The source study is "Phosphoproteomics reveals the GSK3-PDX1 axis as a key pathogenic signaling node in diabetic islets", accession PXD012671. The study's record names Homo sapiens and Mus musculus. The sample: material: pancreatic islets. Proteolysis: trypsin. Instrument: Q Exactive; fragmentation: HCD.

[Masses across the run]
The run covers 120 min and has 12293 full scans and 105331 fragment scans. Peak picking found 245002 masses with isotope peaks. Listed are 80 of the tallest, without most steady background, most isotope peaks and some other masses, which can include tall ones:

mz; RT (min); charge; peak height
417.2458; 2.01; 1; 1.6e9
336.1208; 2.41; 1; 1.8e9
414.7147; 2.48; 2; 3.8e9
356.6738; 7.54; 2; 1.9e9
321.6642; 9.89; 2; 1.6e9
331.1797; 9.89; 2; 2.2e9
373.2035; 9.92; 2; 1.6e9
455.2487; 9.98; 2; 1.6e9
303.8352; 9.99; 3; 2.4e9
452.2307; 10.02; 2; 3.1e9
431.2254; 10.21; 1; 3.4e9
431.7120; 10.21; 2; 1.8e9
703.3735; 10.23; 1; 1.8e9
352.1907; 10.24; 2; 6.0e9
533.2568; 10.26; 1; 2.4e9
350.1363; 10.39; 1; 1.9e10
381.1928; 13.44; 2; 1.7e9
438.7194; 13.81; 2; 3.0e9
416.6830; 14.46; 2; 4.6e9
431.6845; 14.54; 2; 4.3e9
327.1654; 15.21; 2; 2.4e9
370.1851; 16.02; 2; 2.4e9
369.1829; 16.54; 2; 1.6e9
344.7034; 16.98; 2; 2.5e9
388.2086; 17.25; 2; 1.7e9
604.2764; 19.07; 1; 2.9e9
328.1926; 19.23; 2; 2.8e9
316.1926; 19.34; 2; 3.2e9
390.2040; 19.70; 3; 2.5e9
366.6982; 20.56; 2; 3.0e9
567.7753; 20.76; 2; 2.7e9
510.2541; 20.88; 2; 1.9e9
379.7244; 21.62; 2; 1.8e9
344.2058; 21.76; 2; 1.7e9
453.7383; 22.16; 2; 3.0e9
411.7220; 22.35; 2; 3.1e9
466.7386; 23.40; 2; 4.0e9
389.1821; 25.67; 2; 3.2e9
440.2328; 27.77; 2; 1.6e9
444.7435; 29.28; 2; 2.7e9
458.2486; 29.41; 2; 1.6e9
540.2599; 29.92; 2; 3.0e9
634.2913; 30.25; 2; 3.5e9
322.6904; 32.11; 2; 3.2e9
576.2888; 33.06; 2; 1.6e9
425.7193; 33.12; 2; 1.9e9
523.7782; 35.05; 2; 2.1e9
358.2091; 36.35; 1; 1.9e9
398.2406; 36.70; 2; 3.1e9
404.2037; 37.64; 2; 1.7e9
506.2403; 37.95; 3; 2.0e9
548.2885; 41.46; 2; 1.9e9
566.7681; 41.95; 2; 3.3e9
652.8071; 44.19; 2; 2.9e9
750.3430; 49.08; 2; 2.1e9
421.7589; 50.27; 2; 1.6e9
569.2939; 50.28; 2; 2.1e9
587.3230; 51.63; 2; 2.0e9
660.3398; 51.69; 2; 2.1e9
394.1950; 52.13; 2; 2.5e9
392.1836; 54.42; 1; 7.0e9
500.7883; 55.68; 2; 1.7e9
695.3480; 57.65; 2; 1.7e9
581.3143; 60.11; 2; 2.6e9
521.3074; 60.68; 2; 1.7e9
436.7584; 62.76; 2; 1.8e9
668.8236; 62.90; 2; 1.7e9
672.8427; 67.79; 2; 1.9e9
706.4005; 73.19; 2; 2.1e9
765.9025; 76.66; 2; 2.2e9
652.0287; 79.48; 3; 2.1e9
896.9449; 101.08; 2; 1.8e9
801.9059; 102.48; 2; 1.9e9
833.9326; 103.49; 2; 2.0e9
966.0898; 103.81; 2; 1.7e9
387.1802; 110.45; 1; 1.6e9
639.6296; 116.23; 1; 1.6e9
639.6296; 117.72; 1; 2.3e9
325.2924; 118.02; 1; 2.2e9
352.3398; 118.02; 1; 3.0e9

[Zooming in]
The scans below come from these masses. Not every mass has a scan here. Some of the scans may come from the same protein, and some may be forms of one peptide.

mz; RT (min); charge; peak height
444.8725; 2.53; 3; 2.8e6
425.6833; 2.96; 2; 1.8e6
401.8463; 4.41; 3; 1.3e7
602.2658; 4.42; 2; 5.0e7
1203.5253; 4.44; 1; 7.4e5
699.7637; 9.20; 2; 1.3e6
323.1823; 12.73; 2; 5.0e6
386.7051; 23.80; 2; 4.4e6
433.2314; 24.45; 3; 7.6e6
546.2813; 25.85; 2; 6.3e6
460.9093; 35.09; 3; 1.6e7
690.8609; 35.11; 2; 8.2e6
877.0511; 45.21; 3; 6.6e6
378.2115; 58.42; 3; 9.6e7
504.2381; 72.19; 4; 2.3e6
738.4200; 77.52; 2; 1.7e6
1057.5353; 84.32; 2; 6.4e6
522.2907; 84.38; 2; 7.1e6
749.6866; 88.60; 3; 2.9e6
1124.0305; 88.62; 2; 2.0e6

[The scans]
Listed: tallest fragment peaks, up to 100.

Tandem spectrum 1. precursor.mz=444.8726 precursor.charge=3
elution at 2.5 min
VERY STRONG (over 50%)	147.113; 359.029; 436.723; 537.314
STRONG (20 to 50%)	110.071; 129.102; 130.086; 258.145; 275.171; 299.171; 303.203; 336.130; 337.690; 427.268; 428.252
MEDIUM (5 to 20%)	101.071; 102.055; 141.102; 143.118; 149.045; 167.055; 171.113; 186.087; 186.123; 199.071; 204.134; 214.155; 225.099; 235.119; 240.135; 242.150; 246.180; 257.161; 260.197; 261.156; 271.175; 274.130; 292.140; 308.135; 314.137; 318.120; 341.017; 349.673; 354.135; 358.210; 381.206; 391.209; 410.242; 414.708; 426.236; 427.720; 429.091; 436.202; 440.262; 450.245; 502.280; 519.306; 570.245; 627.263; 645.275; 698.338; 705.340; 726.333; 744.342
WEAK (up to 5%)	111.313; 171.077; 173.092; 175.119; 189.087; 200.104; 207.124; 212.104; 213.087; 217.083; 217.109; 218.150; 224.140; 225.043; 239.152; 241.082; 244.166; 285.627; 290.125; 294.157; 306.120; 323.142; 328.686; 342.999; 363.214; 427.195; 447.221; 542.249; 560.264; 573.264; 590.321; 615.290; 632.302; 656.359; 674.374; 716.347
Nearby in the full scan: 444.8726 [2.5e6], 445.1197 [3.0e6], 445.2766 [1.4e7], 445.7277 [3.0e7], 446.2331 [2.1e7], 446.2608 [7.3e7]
Possible peptides: {"KRN[Deamidated]EDEDSPNK": 0.30}
Protein: Large ribosomal subunit protein eL31 (RPL31, P62899), if the peptide is right
Marked peaks:
102.06  immonium E
129.10  y1-H2O
130.09  y1-NH3
147.11  y1
261.16  y2
314.14  b5-NH3^2
358.21  y3
542.25  y5-H2O
560.26  y5
627.26  b5-NH3

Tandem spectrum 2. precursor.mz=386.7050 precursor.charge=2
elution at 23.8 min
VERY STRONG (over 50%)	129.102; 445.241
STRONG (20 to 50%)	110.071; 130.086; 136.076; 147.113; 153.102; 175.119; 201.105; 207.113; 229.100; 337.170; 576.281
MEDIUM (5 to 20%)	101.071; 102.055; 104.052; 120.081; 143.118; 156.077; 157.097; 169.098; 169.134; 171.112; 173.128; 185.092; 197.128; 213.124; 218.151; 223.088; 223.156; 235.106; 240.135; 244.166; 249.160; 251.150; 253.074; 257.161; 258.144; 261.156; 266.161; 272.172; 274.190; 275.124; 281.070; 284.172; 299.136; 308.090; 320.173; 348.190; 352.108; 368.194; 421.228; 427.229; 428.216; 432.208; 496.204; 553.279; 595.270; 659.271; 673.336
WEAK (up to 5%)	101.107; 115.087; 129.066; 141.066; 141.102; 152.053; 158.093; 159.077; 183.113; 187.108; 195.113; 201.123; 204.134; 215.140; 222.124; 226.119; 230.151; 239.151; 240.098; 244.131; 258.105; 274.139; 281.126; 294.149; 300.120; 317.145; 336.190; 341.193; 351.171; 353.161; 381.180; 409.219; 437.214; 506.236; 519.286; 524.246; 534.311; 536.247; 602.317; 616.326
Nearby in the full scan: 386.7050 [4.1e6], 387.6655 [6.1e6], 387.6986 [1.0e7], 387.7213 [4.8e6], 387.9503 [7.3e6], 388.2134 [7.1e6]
Possible peptides: {"VPMPSNK": 0.99}
Protein: Protein IWS1 homolog (IWS1, Q96ST2)
Marked peaks:
101.11  immonium K
104.05  immonium M
129.10  y1-H2O
130.09  y1-NH3
147.11  y1
169.13  a2
197.13  b2
244.13  y2-NH3
261.16  y2
281.13  internal PSN-H2O
299.14  internal PSN
337.17  y6^2
348.19  y3
427.23  y4-H2O
428.22  y4-NH3
445.24  y4
576.28  y5
673.34  y6

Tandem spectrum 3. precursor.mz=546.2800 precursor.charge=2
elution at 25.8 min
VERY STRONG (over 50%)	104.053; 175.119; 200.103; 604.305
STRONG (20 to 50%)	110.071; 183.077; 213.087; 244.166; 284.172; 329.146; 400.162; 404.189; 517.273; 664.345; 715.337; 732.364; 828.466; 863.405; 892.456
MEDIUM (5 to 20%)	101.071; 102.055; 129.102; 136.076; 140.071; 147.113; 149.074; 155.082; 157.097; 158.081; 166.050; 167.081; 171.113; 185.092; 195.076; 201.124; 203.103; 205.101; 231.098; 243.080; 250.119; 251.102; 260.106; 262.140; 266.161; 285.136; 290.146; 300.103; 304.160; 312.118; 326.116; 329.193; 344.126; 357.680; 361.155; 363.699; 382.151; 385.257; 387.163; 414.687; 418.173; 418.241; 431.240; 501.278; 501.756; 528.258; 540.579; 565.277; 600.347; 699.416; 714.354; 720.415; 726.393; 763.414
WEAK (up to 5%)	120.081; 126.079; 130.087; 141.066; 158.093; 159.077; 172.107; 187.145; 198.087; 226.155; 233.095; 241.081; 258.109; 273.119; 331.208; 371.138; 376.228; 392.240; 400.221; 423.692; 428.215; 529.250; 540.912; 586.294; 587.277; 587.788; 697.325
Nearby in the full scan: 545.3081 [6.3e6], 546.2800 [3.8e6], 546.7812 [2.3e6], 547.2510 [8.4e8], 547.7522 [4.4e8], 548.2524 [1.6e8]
Possible peptides: {"AQEVVM[Oxidation]SGVR": 0.99}
Protein: Lysyl oxidase homolog 4 (LOXL4, Q96JB6)
Marked peaks:
101.07  immonium Q
102.06  immonium E
104.05  immonium M
158.09  y1-NH3
172.11  a2
175.12  y1
183.08  b2-NH3
200.10  b2
312.12  b3-NH3
329.15  b3
331.21  y3
400.22  a4
418.24  y4
428.22  b4
501.28  y5-CH4SO
501.76  y9-H2O^2
565.28  y5
600.35  y6-CH4SO
664.35  y6
699.42  y7-CH4SO
763.41  y7
892.46  y8
Likely co-fragmented peptide: ETMQSLNDR, charge 2, m/z 547.25; its peaks: b2 231.10, y2 290.15, y3 404.19, y4 517.27, y5 604.31, y6 732.36, y7 863.41

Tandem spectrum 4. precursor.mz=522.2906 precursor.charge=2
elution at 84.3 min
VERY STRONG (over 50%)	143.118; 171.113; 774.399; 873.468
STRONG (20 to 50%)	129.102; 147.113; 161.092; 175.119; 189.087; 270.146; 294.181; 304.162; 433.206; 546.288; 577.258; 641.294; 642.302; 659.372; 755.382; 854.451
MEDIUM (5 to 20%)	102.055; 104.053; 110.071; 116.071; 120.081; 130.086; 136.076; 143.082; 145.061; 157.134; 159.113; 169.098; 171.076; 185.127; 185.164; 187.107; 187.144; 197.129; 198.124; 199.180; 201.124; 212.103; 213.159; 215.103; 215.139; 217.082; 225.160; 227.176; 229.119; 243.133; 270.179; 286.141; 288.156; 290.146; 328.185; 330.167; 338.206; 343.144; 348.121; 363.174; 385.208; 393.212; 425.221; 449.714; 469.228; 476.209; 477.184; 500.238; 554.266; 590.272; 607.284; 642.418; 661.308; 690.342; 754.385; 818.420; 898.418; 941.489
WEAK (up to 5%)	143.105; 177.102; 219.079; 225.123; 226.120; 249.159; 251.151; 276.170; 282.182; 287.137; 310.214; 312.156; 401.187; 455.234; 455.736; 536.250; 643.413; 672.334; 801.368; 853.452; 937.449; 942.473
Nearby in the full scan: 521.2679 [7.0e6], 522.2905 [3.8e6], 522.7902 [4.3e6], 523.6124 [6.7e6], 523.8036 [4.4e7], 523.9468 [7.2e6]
Possible peptides: {"GIVDLIEER": 0.99}
Protein: Elongation factor G, mitochondrial (GFM1, Q96RP9)
Marked peaks:
102.06  immonium E
143.12  a2
171.11  b2
175.12  y1
270.18  b3
287.14  y2-NH3
304.16  y2
328.19  internal IVD
385.21  b4
433.21  y3
546.29  y4
659.37  y5
774.40  y6
873.47  y7

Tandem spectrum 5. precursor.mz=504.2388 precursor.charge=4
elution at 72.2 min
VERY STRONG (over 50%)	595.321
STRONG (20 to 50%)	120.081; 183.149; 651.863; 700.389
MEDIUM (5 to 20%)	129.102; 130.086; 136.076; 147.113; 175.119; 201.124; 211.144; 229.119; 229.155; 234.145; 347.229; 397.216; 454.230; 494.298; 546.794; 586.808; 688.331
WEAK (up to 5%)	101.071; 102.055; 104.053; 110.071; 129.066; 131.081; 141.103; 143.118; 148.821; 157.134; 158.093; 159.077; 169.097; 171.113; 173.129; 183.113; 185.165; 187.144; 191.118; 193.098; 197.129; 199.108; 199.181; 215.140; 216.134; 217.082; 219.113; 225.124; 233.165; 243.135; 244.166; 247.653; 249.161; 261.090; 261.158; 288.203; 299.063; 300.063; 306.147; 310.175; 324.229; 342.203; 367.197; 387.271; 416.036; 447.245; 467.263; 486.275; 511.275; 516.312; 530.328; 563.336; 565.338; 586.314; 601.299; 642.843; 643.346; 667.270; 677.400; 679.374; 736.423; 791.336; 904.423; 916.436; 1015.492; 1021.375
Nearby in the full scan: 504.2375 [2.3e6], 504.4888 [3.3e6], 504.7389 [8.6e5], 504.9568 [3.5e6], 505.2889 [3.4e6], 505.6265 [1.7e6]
Possible peptides: none found

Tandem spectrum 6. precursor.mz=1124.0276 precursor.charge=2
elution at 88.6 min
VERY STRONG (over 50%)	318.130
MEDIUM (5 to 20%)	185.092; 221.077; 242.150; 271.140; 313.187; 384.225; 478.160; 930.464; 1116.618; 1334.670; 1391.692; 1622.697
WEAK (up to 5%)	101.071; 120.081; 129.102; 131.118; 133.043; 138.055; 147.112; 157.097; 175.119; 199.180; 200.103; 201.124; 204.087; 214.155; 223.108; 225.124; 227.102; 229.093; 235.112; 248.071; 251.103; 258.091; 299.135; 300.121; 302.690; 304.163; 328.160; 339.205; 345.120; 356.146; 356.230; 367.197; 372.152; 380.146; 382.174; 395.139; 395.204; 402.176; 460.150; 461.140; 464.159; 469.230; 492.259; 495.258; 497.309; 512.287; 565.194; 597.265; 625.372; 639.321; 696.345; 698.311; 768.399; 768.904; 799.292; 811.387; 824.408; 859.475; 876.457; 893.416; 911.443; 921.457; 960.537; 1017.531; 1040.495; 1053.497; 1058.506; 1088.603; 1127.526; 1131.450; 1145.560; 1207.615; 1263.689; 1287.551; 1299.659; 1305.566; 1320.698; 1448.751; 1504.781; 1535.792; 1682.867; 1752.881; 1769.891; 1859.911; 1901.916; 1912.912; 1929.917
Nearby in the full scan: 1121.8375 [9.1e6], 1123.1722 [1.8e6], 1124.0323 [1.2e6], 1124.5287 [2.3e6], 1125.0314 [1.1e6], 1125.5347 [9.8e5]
Possible peptides: {"LQAAQLPHTGVFGQSFSC[Carbamidomethyl]PSD": 0.99}
Protein: Macrosialin (CD68, P34810)
Marked peaks:
101.07  immonium Q
120.08  immonium F
129.10  internal GV-CO
133.04  immonium C(cam)
157.10  internal GV
185.09  internal PS
200.10  internal QA
214.16  a2
221.08  y2
225.12  b2-NH3
242.15  b2
248.07  internal SC[Carbamidomethyl]
258.09  internal C[Carbamidomethyl]P
271.14  internal QAA
300.12  y3-H2O
313.19  b3
318.13  y3
339.21  internal QLP
345.12  internal SC[Carbamidomethyl]P
356.23  a4
367.20  b4-NH3
384.23  b4
395.14  internal FSC[Carbamidomethyl]
395.20  internal HTGV
460.15  y4-H2O
478.16  y4
492.26  internal PHTGV
495.26  b5-NH3
512.29  b5
565.19  y5
625.37  b6
639.32  internal PHTGVF
768.40  b15^2
768.90  b15^2 13C
799.29  y7
859.48  b8
876.46  b17-H2O^2
960.54  b9
1017.53  b10
1116.62  b11
1131.45  y10
1263.69  b12
1287.55  y12
1320.70  b13
1448.75  b14
1535.79  b15
1622.70  y15
1682.87  b16
1752.88  b17-NH3
1769.89  b17
1912.91  b18-NH3
1929.92  b18

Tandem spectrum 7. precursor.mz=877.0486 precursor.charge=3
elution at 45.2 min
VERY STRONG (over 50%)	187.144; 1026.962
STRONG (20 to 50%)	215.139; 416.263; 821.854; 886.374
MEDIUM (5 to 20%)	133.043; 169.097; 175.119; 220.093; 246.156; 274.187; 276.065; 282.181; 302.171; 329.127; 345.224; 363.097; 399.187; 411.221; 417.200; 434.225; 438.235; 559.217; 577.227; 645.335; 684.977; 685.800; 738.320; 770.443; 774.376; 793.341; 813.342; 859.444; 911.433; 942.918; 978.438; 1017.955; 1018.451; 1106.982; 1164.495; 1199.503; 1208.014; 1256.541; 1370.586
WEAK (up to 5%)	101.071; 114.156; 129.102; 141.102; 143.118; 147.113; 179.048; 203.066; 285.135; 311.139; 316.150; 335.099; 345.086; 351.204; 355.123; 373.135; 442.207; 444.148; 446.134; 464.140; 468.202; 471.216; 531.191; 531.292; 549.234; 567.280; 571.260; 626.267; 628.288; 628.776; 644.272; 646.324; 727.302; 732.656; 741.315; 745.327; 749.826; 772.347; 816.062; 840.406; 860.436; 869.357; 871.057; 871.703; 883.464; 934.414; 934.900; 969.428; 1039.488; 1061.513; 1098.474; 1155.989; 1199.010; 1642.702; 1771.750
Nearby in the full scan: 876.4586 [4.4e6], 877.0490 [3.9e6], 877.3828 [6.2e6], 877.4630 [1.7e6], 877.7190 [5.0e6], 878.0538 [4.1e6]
Possible peptides: {"TLSDC[Carbamidomethyl]PALEGSQNGC[Carbamidomethyl]QHENDAAVR": 0.99}
Protein: Lysyl oxidase homolog 4 (LOXL4, Q96JB6)
Marked peaks:
101.07  immonium Q
133.04  immonium C(cam)
141.10  internal PA-CO
169.10  internal PA
175.12  y1
187.14  a2
203.07  internal SD
215.14  b2
274.19  y2
276.07  internal DC[Carbamidomethyl]
282.18  internal PAL
302.17  b3
316.15  internal LSD
329.13  internal C[Carbamidomethyl]PA
345.09  internal SDC[Carbamidomethyl]-H2O
345.22  y3
363.10  internal SDC[Carbamidomethyl]
399.19  b4-H2O
411.22  internal PALE
416.26  y4
417.20  b4
531.29  y5
549.23  a5
559.22  b5-H2O
577.23  b5
628.78  y11^2
645.34  y6
685.80  y12^2
727.30  b7-H2O
741.32  y13-NH3^2
745.33  b7
749.83  y13^2
774.38  y7
793.34  y14^2
813.34  y15-NH3^2
821.85  y15^2
871.06  p-H2O^3
886.37  y16^2
911.43  y8
934.41  y17-NH3^2
942.92  y17^2
969.43  b9-H2O
978.44  y18^2
1017.96  y19-H2O^2
1018.45  y19-NH3^2
1026.96  y19^2
1039.49  y9
1098.47  y20-NH3^2
1106.98  y20^2
1155.99  y21-NH3^2
1164.50  y21^2
1199.01  y22-H2O^2
1208.01  y22^2
1256.54  y11
1370.59  y12
1642.70  y15
1771.75  y16

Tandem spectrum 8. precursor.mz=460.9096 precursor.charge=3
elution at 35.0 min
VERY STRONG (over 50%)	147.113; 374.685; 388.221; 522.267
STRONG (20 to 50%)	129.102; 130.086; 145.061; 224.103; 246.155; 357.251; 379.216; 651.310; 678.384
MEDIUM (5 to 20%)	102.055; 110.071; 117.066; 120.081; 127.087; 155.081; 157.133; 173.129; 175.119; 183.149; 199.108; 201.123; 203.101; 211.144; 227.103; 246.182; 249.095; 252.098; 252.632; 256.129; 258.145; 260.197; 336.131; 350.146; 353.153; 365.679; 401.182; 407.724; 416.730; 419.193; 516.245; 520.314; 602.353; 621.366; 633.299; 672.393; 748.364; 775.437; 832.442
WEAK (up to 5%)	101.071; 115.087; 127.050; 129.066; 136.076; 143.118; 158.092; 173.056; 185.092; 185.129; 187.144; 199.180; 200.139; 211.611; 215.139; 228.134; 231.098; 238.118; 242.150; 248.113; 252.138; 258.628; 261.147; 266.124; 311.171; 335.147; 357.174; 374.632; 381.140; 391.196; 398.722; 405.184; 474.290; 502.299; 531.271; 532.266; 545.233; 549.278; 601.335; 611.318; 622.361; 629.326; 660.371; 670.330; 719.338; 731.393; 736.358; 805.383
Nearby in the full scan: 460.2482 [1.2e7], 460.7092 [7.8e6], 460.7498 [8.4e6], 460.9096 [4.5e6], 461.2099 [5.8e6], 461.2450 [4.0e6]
Possible peptides: {"QHSPVTEGAVEVK": 0.99}
Protein: Lysyl oxidase homolog 4 (LOXL4, Q96JB6)
Marked peaks:
101.07  a1
102.06  immonium E
110.07  immonium H
129.10  y1-H2O
130.09  y1-NH3
147.11  y1
246.18  y2
248.11  b2-H2O
249.10  b2-NH3
266.12  b2
335.15  b3-H2O
336.13  b3-NH3
353.15  b3
407.72  y8-H2O^2
416.73  y8^2
474.29  y4
531.27  b5-H2O
549.28  b5
602.35  y6
633.30  b6-NH3
731.39  y7
832.44  y8

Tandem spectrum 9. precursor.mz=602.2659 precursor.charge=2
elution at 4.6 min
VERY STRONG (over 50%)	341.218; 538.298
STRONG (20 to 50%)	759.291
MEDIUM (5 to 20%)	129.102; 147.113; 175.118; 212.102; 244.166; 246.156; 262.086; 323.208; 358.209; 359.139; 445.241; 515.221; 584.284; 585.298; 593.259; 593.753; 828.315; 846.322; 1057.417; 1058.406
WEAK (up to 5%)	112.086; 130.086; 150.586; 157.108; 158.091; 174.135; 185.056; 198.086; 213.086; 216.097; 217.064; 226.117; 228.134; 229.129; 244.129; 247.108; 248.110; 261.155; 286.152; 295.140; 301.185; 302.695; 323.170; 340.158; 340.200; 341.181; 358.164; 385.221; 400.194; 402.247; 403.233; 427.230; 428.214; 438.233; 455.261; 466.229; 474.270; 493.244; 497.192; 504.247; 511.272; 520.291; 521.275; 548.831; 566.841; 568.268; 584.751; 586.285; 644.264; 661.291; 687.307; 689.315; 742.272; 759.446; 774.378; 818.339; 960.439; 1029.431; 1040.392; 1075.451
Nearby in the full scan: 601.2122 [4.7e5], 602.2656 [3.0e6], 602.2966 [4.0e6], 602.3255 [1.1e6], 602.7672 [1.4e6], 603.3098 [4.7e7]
Possible peptides: {"RNEDEDSPNK": 0.99}
Protein: Large ribosomal subunit protein eL31 (RPL31, P62899)
Marked peaks:
112.09  immonium R-NH3
129.10  y1-H2O
130.09  y1-NH3
147.11  y1
244.13  y2-NH3
261.16  y2
340.20  y3-H2O
341.18  y3-NH3
358.21  y3
400.19  b3
427.23  y4-H2O
428.21  y4-NH3
445.24  y4
515.22  b4
593.26  p-H2O^2
593.75  p-NH3^2
644.26  b5
689.32  y6
759.29  b6
828.32  b7-H2O
846.32  b7
1040.39  b9-NH3
1057.42  b9

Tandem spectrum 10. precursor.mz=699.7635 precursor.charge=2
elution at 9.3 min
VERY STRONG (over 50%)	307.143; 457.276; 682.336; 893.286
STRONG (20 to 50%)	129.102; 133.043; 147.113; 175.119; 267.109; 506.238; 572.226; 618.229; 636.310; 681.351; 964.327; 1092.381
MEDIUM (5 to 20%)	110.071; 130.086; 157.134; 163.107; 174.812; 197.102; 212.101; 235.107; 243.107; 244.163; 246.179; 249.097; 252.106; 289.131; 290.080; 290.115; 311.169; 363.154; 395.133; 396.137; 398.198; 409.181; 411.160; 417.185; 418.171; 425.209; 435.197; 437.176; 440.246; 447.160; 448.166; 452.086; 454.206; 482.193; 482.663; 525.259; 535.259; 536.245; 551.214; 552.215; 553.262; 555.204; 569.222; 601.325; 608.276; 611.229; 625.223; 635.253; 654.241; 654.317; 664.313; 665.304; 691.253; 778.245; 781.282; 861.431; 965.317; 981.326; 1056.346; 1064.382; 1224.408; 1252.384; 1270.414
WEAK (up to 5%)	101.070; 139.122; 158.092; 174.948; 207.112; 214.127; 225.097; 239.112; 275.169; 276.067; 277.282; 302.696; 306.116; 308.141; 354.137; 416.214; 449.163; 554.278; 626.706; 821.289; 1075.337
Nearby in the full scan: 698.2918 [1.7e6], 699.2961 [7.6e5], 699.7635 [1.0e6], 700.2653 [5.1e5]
Possible peptides: {"GREC[Carbamidomethyl]DC[Carbamidomethyl]DAQC[Carbamidomethyl]K": 0.99}
Protein: Proteoglycan 4 (PRG4, Q92954)
Marked peaks:
101.07  immonium Q
129.10  y1-H2O
130.09  y1-NH3
133.04  immonium C(cam)
147.11  y1
197.10  b2-NH3
214.13  b2
289.13  y2-H2O
290.12  y2-NH3
307.14  y2
418.17  y3-NH3
435.20  y3
482.66  b8^2
506.24  y4
618.23  b5
626.71  b10^2
691.25  p-NH3^2
778.25  b6
781.28  y6
893.29  b7
964.33  b8
1056.35  y8
1064.38  a9
1075.34  b9-NH3
1092.38  b9

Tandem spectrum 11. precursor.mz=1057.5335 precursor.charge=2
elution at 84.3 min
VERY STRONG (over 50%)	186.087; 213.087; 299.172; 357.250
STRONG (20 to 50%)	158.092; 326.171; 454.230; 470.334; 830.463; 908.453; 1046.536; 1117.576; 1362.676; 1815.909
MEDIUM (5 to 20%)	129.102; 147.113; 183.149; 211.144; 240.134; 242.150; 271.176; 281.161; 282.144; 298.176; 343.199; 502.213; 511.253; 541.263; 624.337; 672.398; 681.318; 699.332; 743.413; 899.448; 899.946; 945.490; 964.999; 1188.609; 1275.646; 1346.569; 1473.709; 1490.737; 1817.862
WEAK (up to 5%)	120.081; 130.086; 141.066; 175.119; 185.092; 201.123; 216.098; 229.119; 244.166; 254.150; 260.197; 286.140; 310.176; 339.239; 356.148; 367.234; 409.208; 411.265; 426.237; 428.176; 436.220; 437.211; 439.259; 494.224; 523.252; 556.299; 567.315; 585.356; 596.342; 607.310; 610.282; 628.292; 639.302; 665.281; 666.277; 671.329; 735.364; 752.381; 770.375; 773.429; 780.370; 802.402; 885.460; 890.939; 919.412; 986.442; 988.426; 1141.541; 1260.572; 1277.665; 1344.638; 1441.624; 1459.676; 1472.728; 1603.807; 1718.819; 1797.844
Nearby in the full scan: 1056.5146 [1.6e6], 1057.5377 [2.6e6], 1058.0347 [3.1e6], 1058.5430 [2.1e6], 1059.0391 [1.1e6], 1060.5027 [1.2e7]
Possible peptides: {"NALPDIQSSAATDGTSDLPLK": 0.99}
Protein: cAMP-dependent protein kinase inhibitor beta (PKIB, Q9C010)
Marked peaks:
129.10  y1-H2O
130.09  y1-NH3
147.11  y1
158.09  a2
183.15  internal LP-CO
185.09  internal PD-CO
186.09  b2
201.12  internal DI-CO
211.14  internal LP
213.09  internal PD
216.10  internal QS
229.12  internal DI
242.15  internal IQ
260.20  y2
271.18  a3
281.16  b3-H2O
282.14  b3-NH3
299.17  b3
326.17  internal LPD
339.24  y3-H2O
357.25  y3
439.26  internal LPDI
454.23  internal PDIQ
470.33  y4
494.22  b5-NH3
511.25  b5
541.26  internal PDIQS
585.36  y5
596.34  a6
607.31  b6-NH3
624.34  b6
628.29  internal PDIQSS
672.40  y6
735.36  b7-NH3
830.46  y8
899.45  y18-H2O^2
899.95  y18-NH3^2
908.45  y18^2
945.49  y9
965.00  y19^2
1046.54  y10
1117.58  y11
1188.61  y12
1275.65  y13
1362.68  y14
1472.73  y15-H2O
1473.71  y15-NH3
1490.74  y15
1603.81  y16
1815.91  y18

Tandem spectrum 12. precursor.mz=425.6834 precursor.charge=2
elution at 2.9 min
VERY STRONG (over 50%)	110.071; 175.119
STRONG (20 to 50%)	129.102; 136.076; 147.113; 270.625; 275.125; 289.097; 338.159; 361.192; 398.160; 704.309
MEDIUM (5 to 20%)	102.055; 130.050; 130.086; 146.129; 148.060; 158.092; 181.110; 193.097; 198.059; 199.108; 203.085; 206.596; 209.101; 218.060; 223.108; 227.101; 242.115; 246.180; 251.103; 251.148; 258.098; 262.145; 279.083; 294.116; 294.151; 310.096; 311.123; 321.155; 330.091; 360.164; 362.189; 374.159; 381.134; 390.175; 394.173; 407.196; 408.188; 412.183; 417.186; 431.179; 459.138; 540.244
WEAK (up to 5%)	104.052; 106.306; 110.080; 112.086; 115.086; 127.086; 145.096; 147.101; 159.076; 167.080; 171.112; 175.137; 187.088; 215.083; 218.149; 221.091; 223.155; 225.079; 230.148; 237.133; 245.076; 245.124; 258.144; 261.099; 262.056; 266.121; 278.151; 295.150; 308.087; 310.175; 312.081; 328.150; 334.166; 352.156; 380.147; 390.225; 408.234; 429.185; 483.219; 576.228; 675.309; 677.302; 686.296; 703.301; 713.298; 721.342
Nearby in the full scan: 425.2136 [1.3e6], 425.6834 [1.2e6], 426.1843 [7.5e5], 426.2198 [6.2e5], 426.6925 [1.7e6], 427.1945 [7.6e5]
Possible peptides: {"HHHAGYE": 0.95}
Protein: Lysosome-associated membrane glycoprotein 2 (LAMP2, P13473)
Marked peaks:
102.06  immonium E
110.07  immonium H
130.05  y1-H2O
136.08  immonium Y
148.06  y1
242.12  b4^2
270.63  b5^2
275.13  b2
311.12  y2
352.16  b6^2
394.17  b3-H2O
412.18  b3
429.19  internal HAGY
483.22  b4
540.24  b5
675.31  a6
703.30  b6
713.30  y6

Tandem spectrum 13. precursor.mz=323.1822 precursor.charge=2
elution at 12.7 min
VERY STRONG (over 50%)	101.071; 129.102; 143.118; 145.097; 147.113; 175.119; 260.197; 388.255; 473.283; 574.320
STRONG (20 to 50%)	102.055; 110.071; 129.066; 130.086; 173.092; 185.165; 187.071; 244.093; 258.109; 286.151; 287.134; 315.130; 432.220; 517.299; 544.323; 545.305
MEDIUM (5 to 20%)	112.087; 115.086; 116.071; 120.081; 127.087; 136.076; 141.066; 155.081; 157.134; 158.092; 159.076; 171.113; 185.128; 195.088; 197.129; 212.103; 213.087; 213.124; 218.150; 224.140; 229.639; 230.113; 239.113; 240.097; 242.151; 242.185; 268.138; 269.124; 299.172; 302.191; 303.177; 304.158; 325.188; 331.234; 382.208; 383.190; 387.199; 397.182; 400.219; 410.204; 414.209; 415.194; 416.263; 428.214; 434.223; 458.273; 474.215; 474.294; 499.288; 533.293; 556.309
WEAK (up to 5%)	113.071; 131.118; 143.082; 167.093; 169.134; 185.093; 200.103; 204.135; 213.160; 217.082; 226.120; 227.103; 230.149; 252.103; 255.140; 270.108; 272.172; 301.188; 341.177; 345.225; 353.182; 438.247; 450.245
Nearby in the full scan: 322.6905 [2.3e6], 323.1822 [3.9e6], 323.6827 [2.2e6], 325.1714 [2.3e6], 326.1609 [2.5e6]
Possible peptides: {"AGEGALK": 0.99}
Protein: Elongation factor G, mitochondrial (GFM1, Q96RP9) (or a close relative)
Marked peaks:
101.07  a2
102.06  immonium E
129.07  b2
129.10  y1-H2O
130.09  y1-NH3
147.11  y1
230.11  a3
240.10  b3-H2O
242.15  internal GAL
242.19  y2-H2O
244.09  internal GEG
258.11  b3
260.20  y2
287.13  a4
315.13  b4
331.23  y3
388.26  y4
499.29  y5-H2O
517.30  y5
556.31  y6-H2O
574.32  y6

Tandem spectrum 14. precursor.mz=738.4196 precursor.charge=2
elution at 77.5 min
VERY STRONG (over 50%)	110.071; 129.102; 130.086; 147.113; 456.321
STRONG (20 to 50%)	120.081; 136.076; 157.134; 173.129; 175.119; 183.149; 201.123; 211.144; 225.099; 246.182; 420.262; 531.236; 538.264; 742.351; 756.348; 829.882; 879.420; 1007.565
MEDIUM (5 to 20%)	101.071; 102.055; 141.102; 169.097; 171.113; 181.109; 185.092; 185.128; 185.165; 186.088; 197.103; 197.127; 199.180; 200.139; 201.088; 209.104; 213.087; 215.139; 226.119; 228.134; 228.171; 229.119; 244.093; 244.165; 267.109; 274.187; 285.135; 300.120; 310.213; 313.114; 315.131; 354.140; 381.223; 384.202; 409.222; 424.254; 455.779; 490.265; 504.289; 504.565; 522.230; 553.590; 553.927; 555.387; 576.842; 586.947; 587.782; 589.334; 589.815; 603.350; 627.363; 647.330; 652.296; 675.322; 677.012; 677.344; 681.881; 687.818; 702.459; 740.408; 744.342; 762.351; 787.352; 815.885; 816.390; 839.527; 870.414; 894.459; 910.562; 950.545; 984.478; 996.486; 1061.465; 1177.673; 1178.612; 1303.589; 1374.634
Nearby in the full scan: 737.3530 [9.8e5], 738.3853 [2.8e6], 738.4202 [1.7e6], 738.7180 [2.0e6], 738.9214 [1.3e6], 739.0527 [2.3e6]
Possible peptides: {"LGQGLGPIHLSEVR": 0.99}
Protein: Lysyl oxidase homolog 4 (LOXL4, Q96JB6)
Marked peaks:
101.07  immonium Q
102.06  immonium E
110.07  immonium H
171.11  b2
175.12  y1
274.19  y2
490.27  y4
504.29  y9^2
589.33  y11^2
603.35  y5
681.88  y13^2
740.41  y6
950.55  y8
1007.57  y9
1177.67  y11
Likely co-fragmented peptide: AISHEHSPSDLEAHFVPLVK, charge 3, m/z 738.38; its peaks: y1 147.11, b2 185.13, y2 246.18, b4 409.22, y4 456.32, b5 538.26, y5 555.39, b6 675.32, y6 702.46, b7 762.35, b10 1061.47, b12 1303.59, b13 1374.63

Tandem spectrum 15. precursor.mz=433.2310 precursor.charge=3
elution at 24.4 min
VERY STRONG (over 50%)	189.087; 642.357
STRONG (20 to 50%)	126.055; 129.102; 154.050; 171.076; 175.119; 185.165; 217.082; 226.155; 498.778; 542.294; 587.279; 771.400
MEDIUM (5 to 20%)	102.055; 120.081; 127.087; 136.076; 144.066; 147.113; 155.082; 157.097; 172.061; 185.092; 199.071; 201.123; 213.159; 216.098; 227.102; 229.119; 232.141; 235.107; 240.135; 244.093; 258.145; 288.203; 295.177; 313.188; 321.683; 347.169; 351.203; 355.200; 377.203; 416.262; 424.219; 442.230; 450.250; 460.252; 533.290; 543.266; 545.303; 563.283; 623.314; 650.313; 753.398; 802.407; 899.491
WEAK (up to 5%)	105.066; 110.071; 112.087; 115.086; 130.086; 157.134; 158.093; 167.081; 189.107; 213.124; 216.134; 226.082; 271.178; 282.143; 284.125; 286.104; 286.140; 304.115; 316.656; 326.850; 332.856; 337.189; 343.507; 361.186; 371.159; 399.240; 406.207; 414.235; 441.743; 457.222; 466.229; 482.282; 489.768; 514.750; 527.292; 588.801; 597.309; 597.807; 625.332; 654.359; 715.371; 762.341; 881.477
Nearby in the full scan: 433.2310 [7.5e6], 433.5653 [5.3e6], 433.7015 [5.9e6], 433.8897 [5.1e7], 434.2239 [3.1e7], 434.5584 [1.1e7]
Possible peptides: {"LVGPESKPEEGR": 0.90}
Protein: Lysyl oxidase homolog 4 (LOXL4, Q96JB6)
Marked peaks:
102.06  immonium E
112.09  immonium R-NH3
158.09  y1-NH3
175.12  y1
185.17  a2
213.16  b2
232.14  y2
343.51  y9^3
361.19  y3
457.22  y8-H2O^2
460.25  b9-H2O^2
466.23  y8^2
514.75  y9^2
543.27  y10^2
587.28  y5
715.37  y6
802.41  y7
Likely co-fragmented peptide: SESPKEPEQLR, charge 3, m/z 433.89; its peaks: b2 217.08, y2 288.20, b3 304.12, y3 416.26, y4 545.30, y5 642.36, y6 771.40, y7 899.49

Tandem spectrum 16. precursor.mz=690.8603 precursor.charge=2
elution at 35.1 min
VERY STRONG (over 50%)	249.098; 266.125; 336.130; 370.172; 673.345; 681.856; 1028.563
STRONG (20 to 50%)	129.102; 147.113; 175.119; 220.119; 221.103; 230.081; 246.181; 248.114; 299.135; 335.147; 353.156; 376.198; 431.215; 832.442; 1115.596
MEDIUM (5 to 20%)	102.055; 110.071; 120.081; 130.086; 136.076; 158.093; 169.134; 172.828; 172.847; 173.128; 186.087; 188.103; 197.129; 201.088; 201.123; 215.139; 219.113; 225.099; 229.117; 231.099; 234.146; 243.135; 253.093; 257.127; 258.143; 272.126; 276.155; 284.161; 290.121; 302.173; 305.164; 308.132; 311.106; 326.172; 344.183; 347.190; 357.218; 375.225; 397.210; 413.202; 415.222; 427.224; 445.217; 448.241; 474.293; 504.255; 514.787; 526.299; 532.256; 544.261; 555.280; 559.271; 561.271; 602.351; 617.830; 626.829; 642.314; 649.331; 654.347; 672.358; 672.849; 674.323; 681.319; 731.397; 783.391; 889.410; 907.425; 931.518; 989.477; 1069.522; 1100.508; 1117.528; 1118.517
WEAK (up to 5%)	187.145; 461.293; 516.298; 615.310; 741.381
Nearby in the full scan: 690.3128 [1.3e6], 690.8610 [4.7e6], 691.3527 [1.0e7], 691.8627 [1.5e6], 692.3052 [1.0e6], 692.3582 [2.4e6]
Same neutral mass as scan 8, at another charge and at about the same time. Shared peaks include scan 8's b2, b3, y1, y2, y4, y6, y7 and y8.
Possible peptides: {"QHSPVTEGAVEVK": 0.99}
Protein: Lysyl oxidase homolog 4 (LOXL4, Q96JB6)
Marked peaks:
102.06  immonium E
110.07  immonium H
129.10  y1-H2O
130.09  y1-NH3
147.11  y1
169.13  internal PV-CO
173.13  internal VT-CO
197.13  internal PV
201.12  internal VT
225.10  internal HS
229.12  internal VE
231.10  internal TE
246.18  y2
248.11  b2-H2O
249.10  b2-NH3
266.13  b2
284.16  internal SPV
335.15  b3-H2O
336.13  b3-NH3
353.16  b3
375.23  y3
445.22  b9-H2O^2
474.29  y4
514.79  y10^2
532.26  b5-NH3
555.28  internal PVTEGA
559.27  b11-H2O^2
602.35  y6
617.83  y12-H2O^2
626.83  y12^2
681.86  p-H2O^2
731.40  y7
832.44  y8
889.41  b9-H2O
907.43  b9
931.52  y9
989.48  b10-NH3
1028.56  y10
1115.60  y11
1117.53  b11-H2O
1118.52  b11-NH3

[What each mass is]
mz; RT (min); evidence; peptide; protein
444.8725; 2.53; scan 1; KRN[Deamidated]EDEDSPNK (only a guess); RPL31, if the peptide is right
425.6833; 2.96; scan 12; HHHAGYE; LAMP2
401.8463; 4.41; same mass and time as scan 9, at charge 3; RNEDEDSPNK; RPL31
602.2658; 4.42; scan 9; RNEDEDSPNK; RPL31
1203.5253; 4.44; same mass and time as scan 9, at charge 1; RNEDEDSPNK; RPL31
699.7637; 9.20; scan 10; GREC[Carbamidomethyl]DC[Carbamidomethyl]DAQC[Carbamidomethyl]K; PRG4
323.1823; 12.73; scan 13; AGEGALK; GFM1 (or a close relative)
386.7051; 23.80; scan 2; VPMPSNK; IWS1
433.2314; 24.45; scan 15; LVGPESKPEEGR; LOXL4
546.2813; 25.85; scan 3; AQEVVM[Oxidation]SGVR; LOXL4
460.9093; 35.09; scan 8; QHSPVTEGAVEVK; LOXL4
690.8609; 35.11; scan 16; QHSPVTEGAVEVK; LOXL4
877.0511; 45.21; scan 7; TLSDC[Carbamidomethyl]PALEGSQNGC[Carbamidomethyl]QHENDAAVR; LOXL4
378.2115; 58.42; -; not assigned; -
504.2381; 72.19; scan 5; not assigned; -
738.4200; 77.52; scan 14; LGQGLGPIHLSEVR; LOXL4
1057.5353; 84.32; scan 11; NALPDIQSSAATDGTSDLPLK; PKIB
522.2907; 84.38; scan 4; GIVDLIEER; GFM1
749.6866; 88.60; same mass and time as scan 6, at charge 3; LQAAQLPHTGVFGQSFSC[Carbamidomethyl]PSD; CD68
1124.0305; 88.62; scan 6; LQAAQLPHTGVFGQSFSC[Carbamidomethyl]PSD; CD68

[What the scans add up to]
- Scans 3, 7, 8, 14, 15 and 16: 5 peptides of Lysyl oxidase homolog 4 (LOXL4, Q96JB6). These scans cover residues 34-45, 170-182, 366-379, 386-409 and 487-496 of its 756 residues.
- Scans 4 and 13: 2 peptides of Elongation factor G, mitochondrial (GFM1, Q96RP9). These scans cover residues 213-221 and 629-635 of its 751 residues. 1 of the peptides could also come from a close relative.